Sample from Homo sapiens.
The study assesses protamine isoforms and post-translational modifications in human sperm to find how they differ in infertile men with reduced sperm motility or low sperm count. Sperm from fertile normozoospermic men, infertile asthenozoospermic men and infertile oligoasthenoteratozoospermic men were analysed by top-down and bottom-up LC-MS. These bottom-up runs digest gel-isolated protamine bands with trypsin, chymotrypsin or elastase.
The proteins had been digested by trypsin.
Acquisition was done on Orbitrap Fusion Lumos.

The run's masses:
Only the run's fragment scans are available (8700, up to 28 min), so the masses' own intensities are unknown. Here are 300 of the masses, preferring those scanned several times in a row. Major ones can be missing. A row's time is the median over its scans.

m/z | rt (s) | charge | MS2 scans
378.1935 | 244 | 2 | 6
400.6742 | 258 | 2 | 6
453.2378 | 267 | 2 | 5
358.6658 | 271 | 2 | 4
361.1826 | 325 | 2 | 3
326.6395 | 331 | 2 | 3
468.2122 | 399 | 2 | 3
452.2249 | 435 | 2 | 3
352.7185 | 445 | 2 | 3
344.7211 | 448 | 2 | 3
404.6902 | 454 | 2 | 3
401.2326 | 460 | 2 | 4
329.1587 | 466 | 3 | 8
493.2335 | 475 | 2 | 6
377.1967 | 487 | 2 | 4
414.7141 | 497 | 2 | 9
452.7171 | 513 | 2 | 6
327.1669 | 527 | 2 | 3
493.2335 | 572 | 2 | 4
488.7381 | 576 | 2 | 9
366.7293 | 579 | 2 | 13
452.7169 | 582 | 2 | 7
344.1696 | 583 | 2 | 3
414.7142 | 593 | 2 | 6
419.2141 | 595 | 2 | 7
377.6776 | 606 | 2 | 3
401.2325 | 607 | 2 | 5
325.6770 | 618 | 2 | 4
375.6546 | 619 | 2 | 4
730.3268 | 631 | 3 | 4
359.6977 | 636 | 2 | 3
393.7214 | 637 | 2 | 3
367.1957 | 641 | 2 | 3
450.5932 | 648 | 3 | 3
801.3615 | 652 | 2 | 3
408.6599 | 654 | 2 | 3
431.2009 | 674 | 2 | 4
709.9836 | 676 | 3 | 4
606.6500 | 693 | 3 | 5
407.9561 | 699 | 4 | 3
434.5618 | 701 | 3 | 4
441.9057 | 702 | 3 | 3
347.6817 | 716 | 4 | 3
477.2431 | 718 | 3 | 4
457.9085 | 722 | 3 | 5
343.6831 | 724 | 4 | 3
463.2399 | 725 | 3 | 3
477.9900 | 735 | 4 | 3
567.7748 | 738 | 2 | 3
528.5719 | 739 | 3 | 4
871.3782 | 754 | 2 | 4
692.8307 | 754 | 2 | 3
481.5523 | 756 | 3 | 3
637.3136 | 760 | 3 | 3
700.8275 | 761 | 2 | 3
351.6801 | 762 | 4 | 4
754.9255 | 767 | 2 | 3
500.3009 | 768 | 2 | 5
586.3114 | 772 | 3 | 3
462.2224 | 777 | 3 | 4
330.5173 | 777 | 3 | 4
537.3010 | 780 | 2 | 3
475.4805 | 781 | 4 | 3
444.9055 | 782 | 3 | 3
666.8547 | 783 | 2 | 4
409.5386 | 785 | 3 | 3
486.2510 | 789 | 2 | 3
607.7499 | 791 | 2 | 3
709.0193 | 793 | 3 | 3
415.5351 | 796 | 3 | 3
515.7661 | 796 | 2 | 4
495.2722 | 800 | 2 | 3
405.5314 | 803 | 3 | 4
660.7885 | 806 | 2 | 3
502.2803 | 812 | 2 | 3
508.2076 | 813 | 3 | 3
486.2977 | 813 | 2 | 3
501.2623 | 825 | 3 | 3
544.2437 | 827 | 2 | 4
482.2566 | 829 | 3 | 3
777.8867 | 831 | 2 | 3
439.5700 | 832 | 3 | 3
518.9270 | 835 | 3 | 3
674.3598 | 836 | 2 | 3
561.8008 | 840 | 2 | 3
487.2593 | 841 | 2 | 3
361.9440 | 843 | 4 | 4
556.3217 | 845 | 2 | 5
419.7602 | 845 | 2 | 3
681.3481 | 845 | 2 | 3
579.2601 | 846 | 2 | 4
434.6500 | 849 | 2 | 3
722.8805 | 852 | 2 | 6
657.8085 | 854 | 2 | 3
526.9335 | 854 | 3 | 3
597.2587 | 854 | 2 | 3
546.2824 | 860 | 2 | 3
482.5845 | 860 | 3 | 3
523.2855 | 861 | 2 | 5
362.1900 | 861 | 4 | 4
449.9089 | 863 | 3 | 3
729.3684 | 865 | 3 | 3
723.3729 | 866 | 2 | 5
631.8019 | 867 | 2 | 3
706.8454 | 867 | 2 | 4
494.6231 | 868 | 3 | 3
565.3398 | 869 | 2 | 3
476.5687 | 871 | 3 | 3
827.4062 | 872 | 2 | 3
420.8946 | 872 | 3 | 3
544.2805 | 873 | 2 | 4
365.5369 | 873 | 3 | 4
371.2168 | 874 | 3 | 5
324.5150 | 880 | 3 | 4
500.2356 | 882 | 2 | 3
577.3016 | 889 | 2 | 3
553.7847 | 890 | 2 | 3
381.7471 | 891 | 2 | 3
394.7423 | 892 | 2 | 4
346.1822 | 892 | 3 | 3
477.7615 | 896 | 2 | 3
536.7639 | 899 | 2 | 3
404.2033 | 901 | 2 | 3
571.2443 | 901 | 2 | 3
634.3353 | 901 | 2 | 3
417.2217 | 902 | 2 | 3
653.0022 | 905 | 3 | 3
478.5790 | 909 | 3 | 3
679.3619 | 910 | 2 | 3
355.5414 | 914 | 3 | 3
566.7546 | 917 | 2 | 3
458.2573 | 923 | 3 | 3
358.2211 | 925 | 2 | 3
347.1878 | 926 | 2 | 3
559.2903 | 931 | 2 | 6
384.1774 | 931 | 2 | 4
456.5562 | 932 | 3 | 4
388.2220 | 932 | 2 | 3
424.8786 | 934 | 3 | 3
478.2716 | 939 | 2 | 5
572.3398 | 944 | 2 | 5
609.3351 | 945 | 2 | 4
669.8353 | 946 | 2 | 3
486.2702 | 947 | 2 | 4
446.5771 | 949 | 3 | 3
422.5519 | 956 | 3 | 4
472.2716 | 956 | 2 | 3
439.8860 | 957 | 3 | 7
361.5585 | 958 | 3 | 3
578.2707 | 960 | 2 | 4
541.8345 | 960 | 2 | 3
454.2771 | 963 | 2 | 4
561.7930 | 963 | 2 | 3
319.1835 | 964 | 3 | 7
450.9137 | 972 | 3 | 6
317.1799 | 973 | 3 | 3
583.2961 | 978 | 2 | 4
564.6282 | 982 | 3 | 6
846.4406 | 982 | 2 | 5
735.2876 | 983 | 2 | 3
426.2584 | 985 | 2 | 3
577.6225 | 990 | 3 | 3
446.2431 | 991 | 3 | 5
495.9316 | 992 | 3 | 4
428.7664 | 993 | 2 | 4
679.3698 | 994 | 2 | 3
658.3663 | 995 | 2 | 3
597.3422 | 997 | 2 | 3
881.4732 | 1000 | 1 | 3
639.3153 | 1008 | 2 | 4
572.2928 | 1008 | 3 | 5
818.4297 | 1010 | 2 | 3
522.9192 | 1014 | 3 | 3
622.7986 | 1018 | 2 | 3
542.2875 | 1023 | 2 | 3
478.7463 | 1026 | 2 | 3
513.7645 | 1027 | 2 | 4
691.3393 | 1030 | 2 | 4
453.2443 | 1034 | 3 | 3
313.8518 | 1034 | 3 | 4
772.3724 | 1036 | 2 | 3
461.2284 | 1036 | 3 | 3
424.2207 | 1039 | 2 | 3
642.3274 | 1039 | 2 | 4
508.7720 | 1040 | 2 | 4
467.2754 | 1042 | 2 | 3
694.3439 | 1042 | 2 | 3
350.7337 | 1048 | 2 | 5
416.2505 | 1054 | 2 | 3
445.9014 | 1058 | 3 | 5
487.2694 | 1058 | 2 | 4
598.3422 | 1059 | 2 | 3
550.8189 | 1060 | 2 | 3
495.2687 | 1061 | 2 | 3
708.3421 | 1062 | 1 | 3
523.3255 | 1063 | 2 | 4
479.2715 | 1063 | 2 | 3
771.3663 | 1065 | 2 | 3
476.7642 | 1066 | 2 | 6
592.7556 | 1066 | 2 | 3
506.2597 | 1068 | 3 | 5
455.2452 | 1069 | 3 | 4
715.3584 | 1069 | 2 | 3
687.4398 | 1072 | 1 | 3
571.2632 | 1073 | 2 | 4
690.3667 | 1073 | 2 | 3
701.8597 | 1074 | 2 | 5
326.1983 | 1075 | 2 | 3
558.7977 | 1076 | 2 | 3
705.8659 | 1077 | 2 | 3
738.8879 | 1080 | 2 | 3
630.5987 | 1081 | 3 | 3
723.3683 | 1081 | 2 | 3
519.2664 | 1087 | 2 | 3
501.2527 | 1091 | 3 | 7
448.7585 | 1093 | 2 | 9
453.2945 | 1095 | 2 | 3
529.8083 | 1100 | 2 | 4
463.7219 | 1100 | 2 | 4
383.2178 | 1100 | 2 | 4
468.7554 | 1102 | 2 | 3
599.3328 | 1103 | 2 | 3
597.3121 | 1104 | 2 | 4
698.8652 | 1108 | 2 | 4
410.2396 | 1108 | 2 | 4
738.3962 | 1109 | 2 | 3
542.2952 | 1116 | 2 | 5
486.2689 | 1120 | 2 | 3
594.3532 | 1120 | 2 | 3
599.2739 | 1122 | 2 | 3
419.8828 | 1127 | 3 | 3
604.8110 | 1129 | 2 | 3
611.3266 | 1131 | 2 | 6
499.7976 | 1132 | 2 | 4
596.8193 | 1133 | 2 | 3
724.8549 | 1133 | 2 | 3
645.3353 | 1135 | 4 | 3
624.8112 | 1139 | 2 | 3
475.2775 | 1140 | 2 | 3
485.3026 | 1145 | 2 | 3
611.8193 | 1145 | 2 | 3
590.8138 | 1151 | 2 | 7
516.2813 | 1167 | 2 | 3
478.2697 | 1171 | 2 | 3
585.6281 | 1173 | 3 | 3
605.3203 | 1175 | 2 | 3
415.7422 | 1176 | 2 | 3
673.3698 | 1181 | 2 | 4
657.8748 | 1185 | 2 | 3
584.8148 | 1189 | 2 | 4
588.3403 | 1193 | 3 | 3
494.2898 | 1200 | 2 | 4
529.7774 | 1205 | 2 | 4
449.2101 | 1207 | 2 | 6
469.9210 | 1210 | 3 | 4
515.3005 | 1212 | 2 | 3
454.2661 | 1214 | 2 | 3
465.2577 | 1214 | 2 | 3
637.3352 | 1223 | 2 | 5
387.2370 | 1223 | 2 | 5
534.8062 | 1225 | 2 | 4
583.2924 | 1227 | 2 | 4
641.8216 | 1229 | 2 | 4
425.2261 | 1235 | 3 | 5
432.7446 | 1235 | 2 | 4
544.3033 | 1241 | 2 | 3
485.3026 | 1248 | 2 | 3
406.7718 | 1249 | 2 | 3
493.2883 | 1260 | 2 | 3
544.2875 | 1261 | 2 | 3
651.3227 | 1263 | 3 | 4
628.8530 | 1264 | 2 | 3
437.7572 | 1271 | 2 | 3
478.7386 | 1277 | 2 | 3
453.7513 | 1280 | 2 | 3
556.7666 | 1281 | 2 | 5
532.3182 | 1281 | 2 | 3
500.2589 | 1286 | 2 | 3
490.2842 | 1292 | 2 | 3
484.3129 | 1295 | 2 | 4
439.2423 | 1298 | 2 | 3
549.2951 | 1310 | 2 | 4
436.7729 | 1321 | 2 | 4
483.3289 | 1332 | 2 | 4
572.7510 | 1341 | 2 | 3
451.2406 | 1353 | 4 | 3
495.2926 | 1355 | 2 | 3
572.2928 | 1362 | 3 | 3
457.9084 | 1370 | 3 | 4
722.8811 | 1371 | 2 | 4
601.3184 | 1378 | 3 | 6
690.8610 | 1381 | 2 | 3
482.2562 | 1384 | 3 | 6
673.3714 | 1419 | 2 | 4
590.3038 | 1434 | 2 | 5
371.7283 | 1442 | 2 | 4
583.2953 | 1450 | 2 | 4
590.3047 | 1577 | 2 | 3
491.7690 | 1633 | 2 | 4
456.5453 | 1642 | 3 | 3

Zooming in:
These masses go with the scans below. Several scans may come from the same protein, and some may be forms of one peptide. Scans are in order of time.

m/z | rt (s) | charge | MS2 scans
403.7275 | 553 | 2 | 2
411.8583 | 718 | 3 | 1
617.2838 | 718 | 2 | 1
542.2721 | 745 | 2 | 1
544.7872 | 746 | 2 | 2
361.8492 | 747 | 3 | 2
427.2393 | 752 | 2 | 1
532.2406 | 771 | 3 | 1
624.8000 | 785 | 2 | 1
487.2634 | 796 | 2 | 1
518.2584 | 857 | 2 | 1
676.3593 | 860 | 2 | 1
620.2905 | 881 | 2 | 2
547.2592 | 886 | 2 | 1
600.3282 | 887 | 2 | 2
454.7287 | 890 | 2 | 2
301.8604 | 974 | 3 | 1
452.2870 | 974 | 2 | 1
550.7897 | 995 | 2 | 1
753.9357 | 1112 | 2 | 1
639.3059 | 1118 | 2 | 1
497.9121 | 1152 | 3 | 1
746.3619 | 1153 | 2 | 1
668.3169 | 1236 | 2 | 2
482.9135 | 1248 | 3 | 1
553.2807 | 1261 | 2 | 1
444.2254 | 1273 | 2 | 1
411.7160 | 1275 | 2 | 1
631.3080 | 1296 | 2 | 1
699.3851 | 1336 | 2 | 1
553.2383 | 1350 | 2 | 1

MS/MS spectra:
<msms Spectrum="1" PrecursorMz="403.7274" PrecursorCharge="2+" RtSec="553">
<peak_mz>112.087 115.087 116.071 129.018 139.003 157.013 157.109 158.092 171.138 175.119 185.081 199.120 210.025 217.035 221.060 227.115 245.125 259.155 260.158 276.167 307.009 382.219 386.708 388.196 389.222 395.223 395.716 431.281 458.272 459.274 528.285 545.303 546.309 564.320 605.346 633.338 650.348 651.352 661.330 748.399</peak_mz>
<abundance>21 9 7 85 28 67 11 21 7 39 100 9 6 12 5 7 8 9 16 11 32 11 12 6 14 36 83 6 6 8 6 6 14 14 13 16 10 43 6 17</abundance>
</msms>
Suggested sequence: RSTISSR
Confidence: 90%
Source protein: Histone H2B type 1-A (H2BC1, Q96A08) (or a close relative)
Peak annotations:
y1: 175.12
y1-NH3: 158.09
imm(R-NH3): 112.09
y1-H2O: 157.11
y6: 650.35
y2-NH3: 245.13
b2-NH3: 227.12
b5-NH3: 528.29
b5: 545.30
b4: 458.27

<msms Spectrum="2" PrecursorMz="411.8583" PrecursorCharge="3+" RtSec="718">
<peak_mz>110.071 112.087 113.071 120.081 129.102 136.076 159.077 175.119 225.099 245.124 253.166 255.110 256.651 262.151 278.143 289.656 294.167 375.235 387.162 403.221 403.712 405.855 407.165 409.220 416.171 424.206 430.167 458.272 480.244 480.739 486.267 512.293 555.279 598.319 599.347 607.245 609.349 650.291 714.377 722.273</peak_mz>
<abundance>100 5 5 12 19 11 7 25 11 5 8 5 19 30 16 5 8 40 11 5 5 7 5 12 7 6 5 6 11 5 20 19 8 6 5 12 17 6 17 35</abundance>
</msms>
Suggested sequence: DRDYGDHLSR
Confidence: 99%
Source protein: RNA-binding motif protein, X-linked-like-2 (RBMXL2, O75526)
Peak annotations:
imm(H): 110.07
y3: 375.24
b6: 722.27
y2: 262.15
y1: 175.12
y4: 512.29
y4++: 256.65
b5: 607.25
b3: 387.16
imm(Y): 136.08
precursor-H2O+++: 405.86
y7++: 424.21
imm(R-NH3): 112.09
b7++: 430.17
b2-NH3: 255.11
y2-NH3: 245.12

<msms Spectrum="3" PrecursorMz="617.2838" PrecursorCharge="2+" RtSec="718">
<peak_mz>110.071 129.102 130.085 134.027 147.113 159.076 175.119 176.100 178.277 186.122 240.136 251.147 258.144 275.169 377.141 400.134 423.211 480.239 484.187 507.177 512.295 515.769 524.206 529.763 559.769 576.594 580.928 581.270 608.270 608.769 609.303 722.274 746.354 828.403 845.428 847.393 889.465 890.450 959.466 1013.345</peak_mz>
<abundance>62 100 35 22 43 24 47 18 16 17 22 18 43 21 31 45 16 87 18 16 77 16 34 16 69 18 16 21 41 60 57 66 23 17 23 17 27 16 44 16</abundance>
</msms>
Same neutral mass as scan 2, at another charge and at about the same time. Recurring here: scan 2's b6, y1 and y4.
Suggested sequence: DRDYGDHLSR
Confidence: 90%
Source protein: RNA-binding motif protein, X-linked-like-2 (RBMXL2, O75526)
Peak annotations:
y4: 512.30
y9++: 559.77
b6: 722.27
imm(H): 110.07
precursor-NH3++: 608.77
y1: 175.12

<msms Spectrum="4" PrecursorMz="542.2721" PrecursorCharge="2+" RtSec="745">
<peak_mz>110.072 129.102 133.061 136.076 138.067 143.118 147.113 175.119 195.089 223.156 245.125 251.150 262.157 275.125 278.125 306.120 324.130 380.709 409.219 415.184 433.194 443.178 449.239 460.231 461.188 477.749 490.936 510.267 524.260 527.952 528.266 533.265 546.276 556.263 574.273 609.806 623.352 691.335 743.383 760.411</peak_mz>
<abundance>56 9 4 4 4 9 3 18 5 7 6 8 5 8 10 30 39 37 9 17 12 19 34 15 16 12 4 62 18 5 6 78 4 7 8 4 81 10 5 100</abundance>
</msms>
Suggested sequence: EGHHITFSR
Confidence: 99%
Source protein: Beta-defensin 112 (DEFB112, Q30KQ8)
Peak annotations:
y6: 760.41
y5: 623.35
precursor-H2O++: 533.27
y4: 510.27
imm(H): 110.07
b3: 324.13
y6++: 380.71
y7++: 449.24
b3-H2O: 306.12
b4-H2O: 443.18
y1: 175.12
b4: 461.19
a4: 433.19
y8++: 477.75
y3: 409.22
internal HI: 251.15
b5: 574.27
internal HH: 275.13
internal HI-CO: 223.16
b5-H2O: 556.26
y2-NH3: 245.13
internal GH: 195.09
y6-NH3: 743.38
a5: 546.28

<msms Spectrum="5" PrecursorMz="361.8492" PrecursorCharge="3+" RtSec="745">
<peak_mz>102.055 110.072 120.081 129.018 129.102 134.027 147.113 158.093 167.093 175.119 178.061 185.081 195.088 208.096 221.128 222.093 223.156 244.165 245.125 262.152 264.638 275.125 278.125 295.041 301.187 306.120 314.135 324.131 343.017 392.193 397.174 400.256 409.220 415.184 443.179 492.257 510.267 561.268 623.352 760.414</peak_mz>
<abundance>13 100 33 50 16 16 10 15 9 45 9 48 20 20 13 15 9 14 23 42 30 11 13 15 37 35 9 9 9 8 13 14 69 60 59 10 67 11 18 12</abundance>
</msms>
The same neutral mass as scan 4, at another charge and at about the same time. The peaks in common include that scan's b3, y1, y3, y4, y5 and y6.
Suggested sequence: EGHHITFSR
Confidence: 99%
Source protein: Beta-defensin 112 (DEFB112, Q30KQ8)
Peak annotations:
imm(H): 110.07
y3: 409.22
y4: 510.27
b4-H2O: 443.18
y1: 175.12
y2: 262.15
b3-H2O: 306.12
imm(F): 120.08
y2-NH3: 245.13
internal GH: 195.09
y5: 623.35
y1-NH3: 158.09
b4-H2O++: 222.09
a1: 102.06
y6: 760.41
internal HH: 275.13
y4-H2O: 492.26
b3: 324.13
internal GH-CO: 167.09
y3-NH3: 392.19

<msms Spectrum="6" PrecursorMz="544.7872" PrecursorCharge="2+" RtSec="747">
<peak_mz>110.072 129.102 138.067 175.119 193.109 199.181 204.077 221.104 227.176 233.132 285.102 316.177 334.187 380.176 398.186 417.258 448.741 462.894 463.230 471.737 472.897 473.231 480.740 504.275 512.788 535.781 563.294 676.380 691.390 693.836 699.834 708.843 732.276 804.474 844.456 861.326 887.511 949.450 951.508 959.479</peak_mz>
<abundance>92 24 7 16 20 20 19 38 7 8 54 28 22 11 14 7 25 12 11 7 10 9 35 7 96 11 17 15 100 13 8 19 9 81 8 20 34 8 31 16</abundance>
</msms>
Suggested sequence: HM(ox)LPSGFRK
Confidence: 99%
Source protein: Large ribosomal subunit protein eL32 (RPL32, P62910)
Peak annotations:
y6: 691.39
precursor-CH4SO++: 512.79
imm(H): 110.07
y7: 804.47
b2: 285.10
b2-CH4SO: 221.10
y8-CH4SO: 887.51
y8: 951.51
y1-H2O: 129.10
b3-CH4SO: 334.19
b3: 398.19
precursor-H2O++: 535.78
b3-H2O: 380.18
b8++: 471.74

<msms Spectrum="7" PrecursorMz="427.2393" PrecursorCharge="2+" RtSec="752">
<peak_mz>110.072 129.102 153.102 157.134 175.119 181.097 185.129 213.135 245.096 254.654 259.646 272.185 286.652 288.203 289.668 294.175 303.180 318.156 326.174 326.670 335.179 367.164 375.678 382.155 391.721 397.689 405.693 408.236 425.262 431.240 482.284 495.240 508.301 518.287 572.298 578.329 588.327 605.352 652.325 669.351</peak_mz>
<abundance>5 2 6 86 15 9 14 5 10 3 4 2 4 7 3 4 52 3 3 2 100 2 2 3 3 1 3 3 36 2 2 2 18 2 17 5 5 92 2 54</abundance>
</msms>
Suggested sequence: ALPM(ox)HIR
Confidence: 99%
Source protein: Beta-lactoglobulin (LGB, P02754, Bos taurus), a common contaminant
Peak annotations:
y5++: 335.18
y5-CH4SO: 605.35
a2: 157.13
y5: 669.35
y5-CH4SO++: 303.18
y3: 425.26
y4-CH4SO: 508.30
y4: 572.30
y1: 175.12
b2: 185.13
internal PM(ox): 245.10
y2: 288.20
imm(H): 110.07
y4++: 286.65
y3-NH3: 408.24
internal PM(ox)H: 382.16
y4-CH4SO++: 254.65
y6++: 391.72
y5-NH3: 652.33
internal LPM(ox)H: 495.24

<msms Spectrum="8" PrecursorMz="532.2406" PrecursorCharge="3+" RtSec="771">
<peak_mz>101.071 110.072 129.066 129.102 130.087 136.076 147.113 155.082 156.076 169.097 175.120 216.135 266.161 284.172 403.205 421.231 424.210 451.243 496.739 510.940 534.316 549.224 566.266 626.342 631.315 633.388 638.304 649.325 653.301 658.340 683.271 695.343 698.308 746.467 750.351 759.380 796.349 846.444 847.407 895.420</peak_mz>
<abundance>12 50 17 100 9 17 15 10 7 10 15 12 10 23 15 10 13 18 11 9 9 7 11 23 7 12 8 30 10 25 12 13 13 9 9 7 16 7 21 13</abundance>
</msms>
Suggested sequence: GAAPGRGT(ph)PPSYGGGGR
Confidence: 95%
Source protein: RNA-binding motif protein, X-linked-like-2 (RBMXL2, O75526)
Peak annotations:
y14-H3PO4++: 649.33
y9: 847.41
b2: 129.07
imm(Y): 136.08
y1: 175.12
y5: 403.21
y14++: 698.31
y9++: 424.21
a2: 101.07
y6: 566.27
y7: 653.30
y8: 750.35

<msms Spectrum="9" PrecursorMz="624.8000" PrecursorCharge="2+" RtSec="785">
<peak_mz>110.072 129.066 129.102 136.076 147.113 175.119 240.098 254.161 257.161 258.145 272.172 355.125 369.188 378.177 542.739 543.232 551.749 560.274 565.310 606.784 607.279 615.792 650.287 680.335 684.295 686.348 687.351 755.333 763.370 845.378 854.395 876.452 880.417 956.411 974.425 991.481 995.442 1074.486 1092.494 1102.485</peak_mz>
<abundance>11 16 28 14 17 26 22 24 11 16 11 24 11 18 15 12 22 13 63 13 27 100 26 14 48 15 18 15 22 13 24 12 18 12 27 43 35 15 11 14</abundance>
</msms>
Suggested sequence: PRDAEDAVYGR
Confidence: 99%
Source protein: Serine/arginine-rich splicing factor 1 (SRSF1, Q07955)
Peak annotations:
precursor-H2O++: 615.79
y5: 565.31
b6: 684.30
y9: 995.44
y1: 175.12
b8: 854.40
b2: 254.16
y8: 880.42
b7: 755.33
b10: 1074.49
imm(Y): 136.08
y6: 680.34
b3: 369.19

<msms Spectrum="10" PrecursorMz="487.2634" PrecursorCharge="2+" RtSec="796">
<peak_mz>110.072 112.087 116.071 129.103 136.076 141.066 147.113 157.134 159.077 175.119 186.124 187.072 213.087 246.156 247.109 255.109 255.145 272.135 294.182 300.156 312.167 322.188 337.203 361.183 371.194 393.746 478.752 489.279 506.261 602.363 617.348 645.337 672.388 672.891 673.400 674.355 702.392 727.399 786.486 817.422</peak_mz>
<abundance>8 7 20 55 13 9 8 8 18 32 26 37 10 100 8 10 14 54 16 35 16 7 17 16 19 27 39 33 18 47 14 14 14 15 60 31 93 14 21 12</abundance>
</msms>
Suggested sequence: RDPYLGPR
Confidence: 99%
Source protein: RNA-binding motif protein, X-linked-like-2 (RBMXL2, O75526)
Peak annotations:
y6: 702.39
b2: 272.14
precursor-NH3++: 478.75
y1: 175.12
y3-NH3: 312.17
b5: 645.34
y2-NH3: 255.15
imm(Y): 136.08
y7: 817.42
b2-NH3: 255.11
imm(R-NH3): 112.09
Apparently also in the isolation window: GELALKDAR, 2+, precursor 486.78. Ions: b2 187.07, y2 246.16, b3 300.16, y3 361.18, b4 371.19, y4 489.28, y5 602.36, y6 673.40, b7 727.40, y7 786.49

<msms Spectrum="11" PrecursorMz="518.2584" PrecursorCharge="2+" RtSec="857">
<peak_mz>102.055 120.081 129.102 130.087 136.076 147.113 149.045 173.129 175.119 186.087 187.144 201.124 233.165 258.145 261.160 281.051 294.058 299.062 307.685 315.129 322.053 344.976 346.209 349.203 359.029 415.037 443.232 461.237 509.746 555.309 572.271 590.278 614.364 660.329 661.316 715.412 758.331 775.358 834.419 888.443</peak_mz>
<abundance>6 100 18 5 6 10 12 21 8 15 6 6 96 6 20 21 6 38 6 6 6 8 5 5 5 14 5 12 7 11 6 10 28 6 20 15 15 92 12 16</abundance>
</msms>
Suggested sequence: FLNAEN(deam)AQK
Confidence: 95%
Source protein: Ran-specific GTPase-activating protein (RANBP1, P43487)
Peak annotations:
imm(F): 120.08
a2: 233.17
y7: 775.36
b2: 261.16
y6: 661.32
y1-H2O: 129.10
y8: 888.44
y7-NH3: 758.33
internal NA: 186.09
y4: 461.24
y1: 147.11
y5: 590.28
precursor-NH3++: 509.75
imm(E): 102.06
y5-H2O: 572.27
y2-NH3: 258.15
internal NAE: 315.13
y1-NH3: 130.09
y3: 346.21

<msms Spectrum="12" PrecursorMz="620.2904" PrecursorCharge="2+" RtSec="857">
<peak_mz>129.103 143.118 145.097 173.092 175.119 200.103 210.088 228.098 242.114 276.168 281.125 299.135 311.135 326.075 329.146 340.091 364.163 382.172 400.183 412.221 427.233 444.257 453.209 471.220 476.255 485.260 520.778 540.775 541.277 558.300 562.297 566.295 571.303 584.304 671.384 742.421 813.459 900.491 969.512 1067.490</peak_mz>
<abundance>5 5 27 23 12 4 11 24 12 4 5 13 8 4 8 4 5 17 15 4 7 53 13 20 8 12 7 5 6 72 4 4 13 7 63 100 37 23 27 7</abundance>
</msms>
Suggested sequence: TAS(ph)SAAINPATR
Confidence: 99%
Source protein: PIK3R3 upstream open reading frame protein (P3R3URF, A0A087WWA1)
Peak annotations:
y7: 742.42
y5: 558.30
y6: 671.38
y4: 444.26
y8: 813.46
y10-H3PO4: 969.51
a2: 145.10
b2: 173.09
y9: 900.49
b6-H3PO4: 471.22
b5-H3PO4: 400.18
precursor-H3PO4++: 571.30
y10-H3PO4++: 485.26
b3-H3PO4: 242.11
y1: 175.12
b4-H3PO4: 329.15
y10: 1067.49
y11-H3PO4++: 520.78
b7-H3PO4: 584.30
y4-NH3: 427.23
y5-NH3: 541.28
internal AS(ph)S: 326.08
b3: 340.09
y2: 276.17

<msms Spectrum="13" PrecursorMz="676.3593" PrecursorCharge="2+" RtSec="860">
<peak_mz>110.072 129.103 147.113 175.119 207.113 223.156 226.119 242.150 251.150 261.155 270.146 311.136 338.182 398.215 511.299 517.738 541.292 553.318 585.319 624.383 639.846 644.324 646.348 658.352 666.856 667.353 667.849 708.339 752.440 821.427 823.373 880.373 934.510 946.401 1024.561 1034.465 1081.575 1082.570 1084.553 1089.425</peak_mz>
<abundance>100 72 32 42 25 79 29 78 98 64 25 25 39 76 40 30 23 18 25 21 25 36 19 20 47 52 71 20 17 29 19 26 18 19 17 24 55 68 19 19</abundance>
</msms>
Suggested sequence: unassigned

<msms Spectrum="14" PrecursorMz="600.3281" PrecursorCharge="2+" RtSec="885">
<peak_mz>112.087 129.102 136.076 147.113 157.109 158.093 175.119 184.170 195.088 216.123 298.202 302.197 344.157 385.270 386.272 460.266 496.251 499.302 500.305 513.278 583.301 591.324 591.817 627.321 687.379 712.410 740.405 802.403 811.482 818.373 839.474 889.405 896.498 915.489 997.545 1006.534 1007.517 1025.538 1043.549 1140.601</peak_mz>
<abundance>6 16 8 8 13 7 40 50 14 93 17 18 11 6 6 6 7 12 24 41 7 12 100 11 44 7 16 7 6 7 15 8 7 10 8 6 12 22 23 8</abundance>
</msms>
Suggested sequence: RQLDNIVGER
Confidence: 99%
Source protein: Keratin, type II cytoskeletal 6B (KRT6B, P04259) (or a close relative), a common contaminant
Peak annotations:
precursor-NH3++: 591.82
y6: 687.38
b4: 513.28
y1: 175.12
y9: 1043.55
b9: 1025.54
b6: 740.41
b7: 839.47
y1-H2O: 157.11
precursor-H2O++: 591.32
y3-NH3: 344.16
b5: 627.32
y8: 915.49
a9: 997.55
y1-NH3: 158.09
b4-NH3: 496.25
b8: 896.50
y7: 802.40
a6: 712.41
imm(R-NH3): 112.09
a7: 811.48

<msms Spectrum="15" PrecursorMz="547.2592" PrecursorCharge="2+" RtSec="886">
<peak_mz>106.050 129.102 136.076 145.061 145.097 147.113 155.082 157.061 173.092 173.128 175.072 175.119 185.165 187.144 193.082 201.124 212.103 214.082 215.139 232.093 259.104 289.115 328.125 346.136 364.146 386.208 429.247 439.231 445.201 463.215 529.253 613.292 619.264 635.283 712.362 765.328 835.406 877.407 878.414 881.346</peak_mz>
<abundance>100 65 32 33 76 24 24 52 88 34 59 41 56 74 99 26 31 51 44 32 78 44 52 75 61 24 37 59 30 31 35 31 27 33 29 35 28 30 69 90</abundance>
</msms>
Suggested sequence: ATGGGLSSVGGGSS
Confidence: 90%
Source protein: Keratin, type II cytoskeletal 6B (KRT6B, P04259) (or a close relative), a common contaminant
Peak annotations:
y1: 106.05
y2: 193.08
b2: 173.09
internal GGGS: 259.10
a2: 145.10
y5-H2O: 346.14
y5: 364.15
y2-H2O: 175.07
b6-H2O: 439.23
y4-H2O: 289.12
internal LS-CO: 173.13
internal GS: 145.06
y3-H2O: 232.09
b8-H2O: 613.29
b3-H2O: 212.10
y6: 463.22
y6-H2O: 445.20
b9-H2O: 712.36
y8-H2O: 619.26
internal LS: 201.12
b2-H2O: 155.08

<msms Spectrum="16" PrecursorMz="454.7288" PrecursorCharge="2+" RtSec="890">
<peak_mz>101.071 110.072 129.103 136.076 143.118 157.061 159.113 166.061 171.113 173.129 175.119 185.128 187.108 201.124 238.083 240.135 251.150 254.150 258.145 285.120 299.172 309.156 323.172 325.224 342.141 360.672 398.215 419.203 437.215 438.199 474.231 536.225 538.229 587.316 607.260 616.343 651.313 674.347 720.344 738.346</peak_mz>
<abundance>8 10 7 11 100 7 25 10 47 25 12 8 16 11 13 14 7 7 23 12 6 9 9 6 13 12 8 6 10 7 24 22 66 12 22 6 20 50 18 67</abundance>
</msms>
Suggested sequence: GLSLSM(ox)ER
Confidence: 99%
Source protein: RNA-binding motif protein, X-linked-like-2 (RBMXL2, O75526)
Peak annotations:
a2: 143.12
y6: 738.35
y4: 538.23
y6-CH4SO: 674.35
b2: 171.11
internal LS-CO: 173.13
y4-CH4SO: 474.23
b3: 258.15
y5: 651.31
b3-H2O: 240.14
y6-H2O++: 360.67
y1: 175.12
y5-CH4SO: 587.32
internal LS: 201.12

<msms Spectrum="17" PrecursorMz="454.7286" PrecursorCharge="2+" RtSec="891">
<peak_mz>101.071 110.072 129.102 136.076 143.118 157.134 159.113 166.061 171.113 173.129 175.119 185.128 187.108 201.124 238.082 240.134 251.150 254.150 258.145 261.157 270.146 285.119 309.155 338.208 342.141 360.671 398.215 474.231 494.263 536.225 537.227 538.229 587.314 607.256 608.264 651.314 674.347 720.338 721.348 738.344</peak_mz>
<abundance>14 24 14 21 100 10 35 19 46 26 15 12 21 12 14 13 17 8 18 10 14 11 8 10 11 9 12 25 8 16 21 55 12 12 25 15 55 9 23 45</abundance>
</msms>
The same precursor as scan 16 and at about the same time. The peaks in common include scan 16's b2, b3, y1, y4, y5 and y6.
Suggested sequence: GLSLSM(ox)ER
Confidence: 98%
Source protein: RNA-binding motif protein, X-linked-like-2 (RBMXL2, O75526)
Peak annotations:
a2: 143.12
y6-CH4SO: 674.35
y4: 538.23
b2: 171.11
y6: 738.34
y4-CH4SO: 474.23
b3: 258.15
y5: 651.31
y1: 175.12
b3-H2O: 240.13
y5-CH4SO: 587.31
y6-H2O: 720.34
y6-H2O++: 360.67

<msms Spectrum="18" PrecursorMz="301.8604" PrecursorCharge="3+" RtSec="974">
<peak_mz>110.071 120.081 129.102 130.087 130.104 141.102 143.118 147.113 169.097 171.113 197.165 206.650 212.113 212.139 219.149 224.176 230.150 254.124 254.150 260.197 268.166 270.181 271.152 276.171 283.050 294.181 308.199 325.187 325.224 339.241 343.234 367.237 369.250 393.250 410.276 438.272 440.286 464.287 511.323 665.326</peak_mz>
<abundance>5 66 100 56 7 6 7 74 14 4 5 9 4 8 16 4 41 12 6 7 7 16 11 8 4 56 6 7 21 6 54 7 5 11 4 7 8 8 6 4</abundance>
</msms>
Suggested sequence: TKIPAVFK
Confidence: 99%
Source protein: Beta-lactoglobulin (LGB, P02754, Bos taurus), a common contaminant
Peak annotations:
y1-H2O: 129.10
y1: 147.11
imm(F): 120.08
y1-NH3: 130.09
y2: 294.18
b3: 343.23
b2: 230.15
b3-H2O: 325.22
internal PA: 169.10
y3: 393.25
b2-H2O: 212.14
y4: 464.29
y2-H2O: 276.17
b4: 440.29
internal AV-CO: 143.12
y1-H2O iso1: 130.10
internal PAV: 268.17
internal PA-CO: 141.10
b5: 511.32
internal KIP: 339.24
internal AV: 171.11
internal KIPA: 410.28

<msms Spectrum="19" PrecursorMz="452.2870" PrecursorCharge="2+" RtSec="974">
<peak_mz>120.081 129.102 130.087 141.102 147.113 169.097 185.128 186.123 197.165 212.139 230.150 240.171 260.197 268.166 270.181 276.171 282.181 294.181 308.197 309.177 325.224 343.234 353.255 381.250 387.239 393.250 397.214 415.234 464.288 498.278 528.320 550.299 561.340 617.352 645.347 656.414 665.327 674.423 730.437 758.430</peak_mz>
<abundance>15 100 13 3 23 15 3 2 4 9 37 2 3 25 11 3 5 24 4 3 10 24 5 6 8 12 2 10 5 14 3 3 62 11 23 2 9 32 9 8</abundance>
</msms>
The same neutral mass as scan 18, at another charge and at about the same time. Recurring here: scan 18's b2, b3, y1, y2, y3 and y4.
Suggested sequence: TKIPAVFK
Confidence: 99%
Source protein: Beta-lactoglobulin (LGB, P02754, Bos taurus), a common contaminant
Peak annotations:
y1-H2O: 129.10
y5: 561.34
b2: 230.15
y6: 674.42
internal PAV: 268.17
y2: 294.18
b3: 343.23
y1: 147.11
internal PA: 169.10
imm(F): 120.08
y1-NH3: 130.09
y3: 393.25
internal PAVF: 415.23
b3-H2O: 325.22
b2-H2O: 212.14
internal IPAV: 381.25
internal IPA: 282.18
y4: 464.29
y2-H2O: 276.17
internal PA-CO: 141.10

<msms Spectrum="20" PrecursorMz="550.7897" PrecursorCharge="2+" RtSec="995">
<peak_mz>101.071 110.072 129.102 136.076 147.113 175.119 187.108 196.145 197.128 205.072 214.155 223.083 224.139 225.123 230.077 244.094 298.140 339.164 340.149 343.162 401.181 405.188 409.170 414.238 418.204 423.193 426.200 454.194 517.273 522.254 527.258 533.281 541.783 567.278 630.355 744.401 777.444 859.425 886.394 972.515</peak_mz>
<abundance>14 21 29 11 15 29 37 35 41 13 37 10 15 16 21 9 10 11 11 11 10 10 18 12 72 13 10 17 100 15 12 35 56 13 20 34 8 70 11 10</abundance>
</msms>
Suggested sequence: QLDNIVGE(cam)R
Confidence: 75%
Lower-ranked matches: something else (prob. 25%)
Source protein: Keratin, type II cytoskeletal 6B (KRT6B, P04259) (or a close relative), a common contaminant, if the peptide is right
Peak annotations:
y4: 517.27
y3: 418.20
y7: 859.43
precursor-H2O++: 541.78
a2: 214.16
y6: 744.40
y1: 175.12
internal DN: 230.08
y5: 630.36
b4-NH3: 454.19
b2-NH3: 225.12
b2-H2O: 224.14
a1: 101.07
b5-NH3: 567.28
b3-H2O: 339.16
b3-NH3: 340.15
internal LDN: 343.16
y8: 972.52
y3-NH3: 401.18
internal GE(cam): 244.09

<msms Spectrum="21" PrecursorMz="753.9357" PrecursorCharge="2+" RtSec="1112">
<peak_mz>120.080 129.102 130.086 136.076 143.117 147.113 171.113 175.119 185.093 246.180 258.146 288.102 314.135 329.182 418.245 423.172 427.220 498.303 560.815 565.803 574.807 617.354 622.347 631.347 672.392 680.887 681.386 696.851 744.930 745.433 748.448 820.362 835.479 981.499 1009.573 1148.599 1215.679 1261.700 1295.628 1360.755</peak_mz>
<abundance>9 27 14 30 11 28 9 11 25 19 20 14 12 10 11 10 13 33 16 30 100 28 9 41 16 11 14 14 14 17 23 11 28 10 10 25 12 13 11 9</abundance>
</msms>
Suggested sequence: RLIDLHSPSEIVK
Confidence: 99%
Source protein: Small ribosomal subunit protein uS10 (RPS20, P60866)
Peak annotations:
b10++: 574.81
b11++: 631.35
b4: 498.30
b10-H2O++: 565.80
y1: 147.11
b7: 835.48
y1-H2O: 129.10
b10: 1148.60
internal SP: 185.09
b6: 748.45
y2: 246.18
precursor-NH3++: 745.43
y6: 672.39
b12++ iso1: 681.39
y1-NH3: 130.09
precursor-H2O++: 744.93
internal PSEI: 427.22
b11: 1261.70
internal PSE: 314.14
b12++: 680.89
b7++: 418.25
y9: 1009.57
b12: 1360.76
b11-H2O++: 622.35

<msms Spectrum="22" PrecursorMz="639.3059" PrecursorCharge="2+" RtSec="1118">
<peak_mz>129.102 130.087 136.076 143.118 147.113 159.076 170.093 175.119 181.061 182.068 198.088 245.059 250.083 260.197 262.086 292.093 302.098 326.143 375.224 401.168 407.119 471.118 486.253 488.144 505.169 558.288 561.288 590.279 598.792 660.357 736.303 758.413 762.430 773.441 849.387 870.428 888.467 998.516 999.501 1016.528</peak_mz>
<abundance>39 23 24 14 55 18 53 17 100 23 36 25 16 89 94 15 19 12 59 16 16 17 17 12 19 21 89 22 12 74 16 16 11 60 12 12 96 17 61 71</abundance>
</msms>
Suggested sequence: NM(ox)QDLVE(cam)DLK
Confidence: 75%
Lower-ranked matches: something else (prob. 25%)
Source protein: Keratin, type II cytoskeletal 6B (KRT6B, P04259) (or a close relative), a common contaminant, if the peptide is right
Peak annotations:
y7: 888.47
b2: 262.09
y2: 260.20
y4: 561.29
y5: 660.36
y8: 1016.53
y8-NH3: 999.50
y6: 773.44
y3: 375.22
y1: 147.11
y1-H2O: 129.10
b2-CH4SO: 198.09
b2-NH3: 245.06
y1-NH3: 130.09
internal E(cam)D: 302.10
b4: 505.17
y8-H2O: 998.52
internal VE(cam)D: 401.17
b4-NH3: 488.14
b3-CH4SO: 326.14

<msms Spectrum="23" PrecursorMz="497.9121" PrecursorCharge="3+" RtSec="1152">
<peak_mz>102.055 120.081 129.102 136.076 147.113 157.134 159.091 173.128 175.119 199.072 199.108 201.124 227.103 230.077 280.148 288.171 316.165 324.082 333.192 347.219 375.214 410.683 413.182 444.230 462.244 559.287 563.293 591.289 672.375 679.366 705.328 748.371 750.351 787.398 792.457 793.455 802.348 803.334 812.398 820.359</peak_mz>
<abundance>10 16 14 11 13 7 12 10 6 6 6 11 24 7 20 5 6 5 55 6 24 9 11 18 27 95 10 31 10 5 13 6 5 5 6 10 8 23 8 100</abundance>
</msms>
Suggested sequence: RFASENDLPEWK
Confidence: 99%
Source protein: Ran-specific GTPase-activating protein (RANBP1, P43487)
Peak annotations:
b7: 820.36
y4: 559.29
y2: 333.19
b5: 591.29
b4: 462.24
internal PE: 227.10
b3: 375.21
b7-NH3: 803.33
y4++: 280.15
imm(F): 120.08
y1-H2O: 129.10
y1: 147.11
b6: 705.33
imm(W): 159.09
internal PEW: 413.18
imm(E): 102.06
a5: 563.29
y5: 672.38
b7++: 410.68
b7-H2O: 802.35
internal ND: 230.08
a3: 347.22
y2-NH3: 316.17
internal PE-CO: 199.11
y6: 787.40

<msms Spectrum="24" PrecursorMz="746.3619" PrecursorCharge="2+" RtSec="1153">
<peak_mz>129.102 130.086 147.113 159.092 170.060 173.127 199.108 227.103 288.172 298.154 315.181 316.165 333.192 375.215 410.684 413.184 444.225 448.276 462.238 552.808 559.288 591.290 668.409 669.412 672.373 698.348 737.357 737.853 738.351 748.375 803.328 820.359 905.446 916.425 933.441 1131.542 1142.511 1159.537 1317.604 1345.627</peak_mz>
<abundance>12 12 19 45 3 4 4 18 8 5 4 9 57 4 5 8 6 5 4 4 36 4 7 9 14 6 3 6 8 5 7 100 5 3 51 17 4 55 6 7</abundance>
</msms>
The same neutral mass as scan 23, at another charge and at about the same time. Recurring here: that scan's b3, b5, b7, b7++, y1, y2, y4 and y5.
Suggested sequence: RFASENDLPEWK
Confidence: 99%
Source protein: Ran-specific GTPase-activating protein (RANBP1, P43487)
Peak annotations:
b7: 820.36
y2: 333.19
b10: 1159.54
b8: 933.44
imm(W): 159.09
y4: 559.29
y1: 147.11
internal PE: 227.10
a10: 1131.54
y5: 672.37
y1-H2O: 129.10
y1-NH3: 130.09
y2-NH3: 316.17
internal PEW: 413.18
precursor-NH3++ iso1: 738.35
b7-NH3: 803.33
b11: 1345.63
precursor-NH3++: 737.85
y11-H2O: 1317.60
y3-H2O: 444.23
b7++: 410.68
a8: 905.45
b5: 591.29
y2-H2O: 315.18
internal PE-CO: 199.11
b10-NH3: 1142.51
b3: 375.22
precursor-H2O++: 737.36
b8-NH3: 916.43

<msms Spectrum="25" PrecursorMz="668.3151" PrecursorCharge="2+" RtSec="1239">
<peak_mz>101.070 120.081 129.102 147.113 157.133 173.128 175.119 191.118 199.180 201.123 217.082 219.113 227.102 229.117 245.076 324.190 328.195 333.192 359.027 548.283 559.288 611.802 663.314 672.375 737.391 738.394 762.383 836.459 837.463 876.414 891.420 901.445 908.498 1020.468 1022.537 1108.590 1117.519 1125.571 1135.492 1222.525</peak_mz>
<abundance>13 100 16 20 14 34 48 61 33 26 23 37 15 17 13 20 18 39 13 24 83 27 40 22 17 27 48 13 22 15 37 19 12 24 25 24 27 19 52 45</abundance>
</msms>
Against scan 24, this peptide measures about 156.09 Da lighter. Recurring here: that scan's y1, y2, y4 and y5.
Suggested sequence: FASENDLPEWK
Confidence: 99%
Source protein: Ran-specific GTPase-activating protein (RANBP1, P43487)
Peak annotations:
imm(F): 120.08
y4: 559.29
a2: 191.12
y2: 333.19
b2: 219.11
y9: 1117.52
y5: 672.38
y1: 147.11
y7: 901.45
y1-H2O: 129.10

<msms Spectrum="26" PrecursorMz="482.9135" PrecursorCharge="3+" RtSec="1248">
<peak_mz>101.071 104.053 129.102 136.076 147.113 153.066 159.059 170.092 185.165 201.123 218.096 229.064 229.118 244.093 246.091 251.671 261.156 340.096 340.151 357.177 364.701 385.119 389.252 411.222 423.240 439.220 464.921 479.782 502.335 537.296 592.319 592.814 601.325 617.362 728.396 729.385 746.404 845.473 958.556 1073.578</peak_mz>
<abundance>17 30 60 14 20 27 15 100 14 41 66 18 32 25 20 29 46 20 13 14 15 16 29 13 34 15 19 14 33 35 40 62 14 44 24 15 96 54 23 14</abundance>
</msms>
Suggested sequence: NMQDLVEDLKNK
Confidence: 99%
Source protein: Keratin, type II cytoskeletal 6B (KRT6B, P04259) (or a close relative), a common contaminant
Peak annotations:
y6: 746.40
a2: 218.10
y10-NH3++: 592.81
y1-H2O: 129.10
y7: 845.47
y2: 261.16
y5: 617.36
internal DL-CO: 201.12
y10-H2O++: 592.32
y9++: 537.30
y7++: 423.24
y4: 502.34
internal DL: 229.12
imm(M): 104.05
y3: 389.25
y4++: 251.67
internal QD: 244.09
y6-H2O: 728.40
y8: 958.56
y1: 147.11
b2: 246.09
b2-NH3: 229.06
imm(Q): 101.07
y6-H2O++: 364.70
internal QDL: 357.18
y8++: 479.78
y10++: 601.33
y9: 1073.58

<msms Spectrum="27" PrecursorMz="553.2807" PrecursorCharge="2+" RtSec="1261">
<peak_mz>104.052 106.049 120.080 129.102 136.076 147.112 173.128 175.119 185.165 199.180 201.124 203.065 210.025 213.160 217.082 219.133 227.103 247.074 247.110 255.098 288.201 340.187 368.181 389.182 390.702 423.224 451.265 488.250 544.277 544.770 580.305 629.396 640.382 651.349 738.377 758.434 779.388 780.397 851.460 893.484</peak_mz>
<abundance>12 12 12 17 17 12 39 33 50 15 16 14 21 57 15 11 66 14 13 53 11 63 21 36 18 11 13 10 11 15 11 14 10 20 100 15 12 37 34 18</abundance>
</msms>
Suggested sequence: TDMELEVLR
Confidence: 85%
Lower-ranked matches: something else (prob. 15%)
Source protein: Xaa-Pro dipeptidase (PEPD, P12955)
Peak annotations:
y1: 175.12
b2: 217.08
precursor-NH3++: 544.77
y6: 758.43
y5: 629.40
imm(M): 104.05
precursor-H2O++: 544.28
y2: 288.20

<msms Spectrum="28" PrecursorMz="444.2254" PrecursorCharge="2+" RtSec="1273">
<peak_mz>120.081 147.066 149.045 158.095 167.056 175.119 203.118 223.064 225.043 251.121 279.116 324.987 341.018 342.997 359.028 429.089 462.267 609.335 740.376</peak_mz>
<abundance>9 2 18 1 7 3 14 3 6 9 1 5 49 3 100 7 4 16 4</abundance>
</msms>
Suggested sequence: FMFSSLR
Confidence: 90%
Source protein: Protein FAM209A (FAM209A, Q5JX71) (or a close relative)
Peak annotations:
y5: 609.34
a2: 251.12
imm(F): 120.08
y4: 462.27
y6: 740.38
y1: 175.12
b2: 279.12
y1-NH3: 158.10

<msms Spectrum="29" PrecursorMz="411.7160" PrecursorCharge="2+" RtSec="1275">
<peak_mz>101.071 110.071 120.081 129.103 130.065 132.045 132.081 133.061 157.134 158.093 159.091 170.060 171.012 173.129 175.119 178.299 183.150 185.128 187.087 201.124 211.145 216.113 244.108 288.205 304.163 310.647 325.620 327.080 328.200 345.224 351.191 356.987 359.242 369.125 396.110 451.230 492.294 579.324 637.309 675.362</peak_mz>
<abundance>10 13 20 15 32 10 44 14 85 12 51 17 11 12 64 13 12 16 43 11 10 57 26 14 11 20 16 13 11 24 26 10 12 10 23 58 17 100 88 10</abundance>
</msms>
Suggested sequence: GWSFGIR
Confidence: 99%
Source protein: Ciliary microtubule associated protein 1B (CIMAP1B, A8MYP8)
Peak annotations:
y5: 579.32
y1: 175.12
a2: 216.11
imm(W): 159.09
b2: 244.11
y3: 345.22
imm(F): 120.08
y4: 492.29
y2: 288.21
y1-NH3: 158.09
y3-NH3: 328.20

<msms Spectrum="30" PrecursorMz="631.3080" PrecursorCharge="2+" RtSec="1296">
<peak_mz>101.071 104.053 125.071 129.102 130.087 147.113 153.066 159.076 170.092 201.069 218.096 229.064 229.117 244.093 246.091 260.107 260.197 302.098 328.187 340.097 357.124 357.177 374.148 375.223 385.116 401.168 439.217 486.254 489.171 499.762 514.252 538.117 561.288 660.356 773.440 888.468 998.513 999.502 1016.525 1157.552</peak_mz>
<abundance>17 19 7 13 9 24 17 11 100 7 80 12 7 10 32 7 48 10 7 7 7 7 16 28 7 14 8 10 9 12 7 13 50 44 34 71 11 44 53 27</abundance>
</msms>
Relative to scan 26, the neutral mass is about 185.12 Da lighter. The peaks in common include scan 26's b2 and y1. Shifted by that mass: that scan's y6 to 561.29 (y4 here), y7 to 660.36 (y5 here), y8 to 773.44 (y6 here), y9 to 888.47 (y7 here).
Suggested sequence: NMQDLVE(cam)DLK
Confidence: 75%
Lower-ranked matches: something else (prob. 25%)
Source protein: Keratin, type II cytoskeletal 6B (KRT6B, P04259) (or a close relative), a common contaminant, if the peptide is right
Peak annotations:
a2: 218.10
y7: 888.47
y8: 1016.53
y4: 561.29
y2: 260.20
y5: 660.36
y8-NH3: 999.50
y6: 773.44
b2: 246.09
y3: 375.22
y1: 147.11
imm(M): 104.05
imm(Q): 101.07
b3: 374.15
internal VE(cam)D: 401.17
y1-H2O: 129.10
b2-NH3: 229.06
y8-H2O++: 499.76
y8-H2O: 998.51
internal E(cam)D: 302.10
internal QD: 244.09
y1-NH3: 130.09
b4: 489.17
internal MQ: 260.11
internal QDL: 357.18
internal DL: 229.12
internal DLVE(cam): 514.25
internal DLV: 328.19
b3-NH3: 357.12

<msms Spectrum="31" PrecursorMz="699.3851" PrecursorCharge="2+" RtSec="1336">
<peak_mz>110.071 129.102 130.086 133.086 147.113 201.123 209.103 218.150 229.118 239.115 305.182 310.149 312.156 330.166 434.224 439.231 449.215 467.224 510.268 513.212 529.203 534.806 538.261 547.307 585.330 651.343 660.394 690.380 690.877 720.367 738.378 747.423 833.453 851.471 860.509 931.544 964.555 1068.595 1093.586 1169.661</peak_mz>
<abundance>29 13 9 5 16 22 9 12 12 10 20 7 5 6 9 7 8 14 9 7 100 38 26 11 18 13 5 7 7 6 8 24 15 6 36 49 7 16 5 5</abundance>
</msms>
Suggested sequence: DLTHAISILESAK
Confidence: 99%
Source protein: Leucine-rich repeat-containing protein 37A (LRRC37A, A6NMS7) (or a close relative)
Peak annotations:
y9: 931.54
y10++: 534.81
y8: 860.51
imm(H): 110.07
b5: 538.26
y7: 747.42
a2: 201.12
y3: 305.18
y11++: 585.33
y1: 147.11
y10: 1068.60
b8-H2O: 833.45
b4: 467.22
b6: 651.34
y1-H2O: 129.10
y2: 218.15
b2: 229.12
y5: 547.31
internal TH: 239.12
y1-NH3: 130.09
y4: 434.22
internal HA: 209.10
a5: 510.27
b7: 738.38
b4-H2O: 449.22
b9: 964.56
internal THA: 310.15
precursor-NH3++: 690.88
precursor-H2O++: 690.38
a4: 439.23
b8: 851.47
b7-H2O: 720.37
b3: 330.17
y11: 1169.66
y6: 660.39
b3-H2O: 312.16
b10: 1093.59

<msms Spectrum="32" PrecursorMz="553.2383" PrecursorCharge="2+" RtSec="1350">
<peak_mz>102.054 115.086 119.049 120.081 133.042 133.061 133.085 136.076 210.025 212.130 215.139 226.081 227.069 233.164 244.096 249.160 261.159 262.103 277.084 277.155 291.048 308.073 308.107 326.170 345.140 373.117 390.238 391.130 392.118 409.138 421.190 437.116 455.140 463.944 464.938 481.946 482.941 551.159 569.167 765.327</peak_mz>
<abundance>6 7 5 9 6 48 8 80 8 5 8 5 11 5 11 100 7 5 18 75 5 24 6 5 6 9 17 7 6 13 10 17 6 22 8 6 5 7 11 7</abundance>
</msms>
Suggested sequence: YLLFC(cam)M(ox)EN
Confidence: 99%
Source protein: Beta-lactoglobulin (LGB, P02754, Bos taurus), a common contaminant
Peak annotations:
a2: 249.16
imm(Y): 136.08
b2: 277.16
y1: 133.06
internal C(cam)M(ox): 308.07
internal M(ox)E: 277.08
internal C(cam)M(ox)E: 437.12
b3: 390.24
y3: 409.14
y4: 569.17
internal LFC(cam): 421.19
imm(F): 120.08
internal LF: 261.16
y6-CH4SO: 765.33
y4-H2O: 551.16
y3-H2O: 391.13
imm(C(cam)): 133.04
internal FC(cam): 308.11
imm(E): 102.05
y3-CH4SO: 345.14
internal FC(cam)M(ox): 455.14
internal LF-CO: 233.16
y2: 262.10

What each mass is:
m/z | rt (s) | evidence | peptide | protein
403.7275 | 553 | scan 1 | RSTISSR | H2BC1 (or a close relative)
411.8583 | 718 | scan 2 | DRDYGDHLSR | RBMXL2
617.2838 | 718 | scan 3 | DRDYGDHLSR | RBMXL2
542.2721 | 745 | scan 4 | EGHHITFSR | DEFB112
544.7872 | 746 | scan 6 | HM(ox)LPSGFRK | RPL32
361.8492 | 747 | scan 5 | EGHHITFSR | DEFB112
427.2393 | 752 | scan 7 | ALPM(ox)HIR | LGB of Bos taurus, a contaminant
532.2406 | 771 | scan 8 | GAAPGRGT(ph)PPSYGGGGR | RBMXL2
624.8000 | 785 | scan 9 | PRDAEDAVYGR | SRSF1
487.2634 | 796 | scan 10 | RDPYLGPR | RBMXL2
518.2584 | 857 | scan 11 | FLNAEN(deam)AQK | RANBP1
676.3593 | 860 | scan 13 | no label | -
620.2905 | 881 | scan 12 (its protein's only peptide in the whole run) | TAS(ph)SAAINPATR | P3R3URF (rests on one peptide)
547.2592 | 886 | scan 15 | ATGGGLSSVGGGSS | KRT6B (or a close relative), a contaminant
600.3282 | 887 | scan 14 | RQLDNIVGER | KRT6B (or a close relative), a contaminant
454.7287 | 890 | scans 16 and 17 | GLSLSM(ox)ER | RBMXL2
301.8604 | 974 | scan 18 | TKIPAVFK | LGB of Bos taurus, a contaminant
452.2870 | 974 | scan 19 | TKIPAVFK | LGB of Bos taurus, a contaminant
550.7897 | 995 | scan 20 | QLDNIVGE(cam)R (uncertain) | KRT6B (or a close relative), a contaminant, if the peptide is right
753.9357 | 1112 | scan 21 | RLIDLHSPSEIVK | RPS20
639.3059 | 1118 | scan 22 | NM(ox)QDLVE(cam)DLK (uncertain) | KRT6B (or a close relative), a contaminant, if the peptide is right
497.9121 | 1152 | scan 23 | RFASENDLPEWK | RANBP1
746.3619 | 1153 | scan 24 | RFASENDLPEWK | RANBP1
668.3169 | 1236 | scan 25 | FASENDLPEWK | RANBP1
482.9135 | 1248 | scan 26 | NMQDLVEDLKNK | KRT6B (or a close relative), a contaminant
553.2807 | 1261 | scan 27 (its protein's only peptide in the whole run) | TDMELEVLR | PEPD (rests on one peptide)
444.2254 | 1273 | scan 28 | FMFSSLR | FAM209A (or a close relative)
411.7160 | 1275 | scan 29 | GWSFGIR | CIMAP1B
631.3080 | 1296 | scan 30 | NMQDLVE(cam)DLK (uncertain) | KRT6B (or a close relative), a contaminant, if the peptide is right
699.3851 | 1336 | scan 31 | DLTHAISILESAK | LRRC37A (or a close relative)
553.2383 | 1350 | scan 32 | YLLFC(cam)M(ox)EN | LGB of Bos taurus, a contaminant

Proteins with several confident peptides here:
- Scans 2, 3, 8, 10, 16 and 17: 4 peptides of RNA-binding motif protein, X-linked-like-2 (RBMXL2, O75526). These scans cover residues 203-210, 267-276, 291-307 and 349-356 of its 392 residues.
- Scans 7, 18, 19 and 32: 3 peptides of Beta-lactoglobulin (LGB, P02754, Bos taurus), a common contaminant. These scans cover residues 92-99, 118-125 and 158-164 of its 178 residues.
- Scans 11, 23, 24 and 25: 3 peptides of Ran-specific GTPase-activating protein (RANBP1, P43487). These scans cover residues 57-68 and 142-150 of its 201 residues.
- Scans 14, 15 and 26: 3 peptides of Keratin, type II cytoskeletal 6B (KRT6B, P04259), a common contaminant. These scans cover residues 223-232, 241-252 and 534-547 of its 564 residues. 1 of the peptides could also come from a close relative. Scans 20, 22 and 30 may belong here too.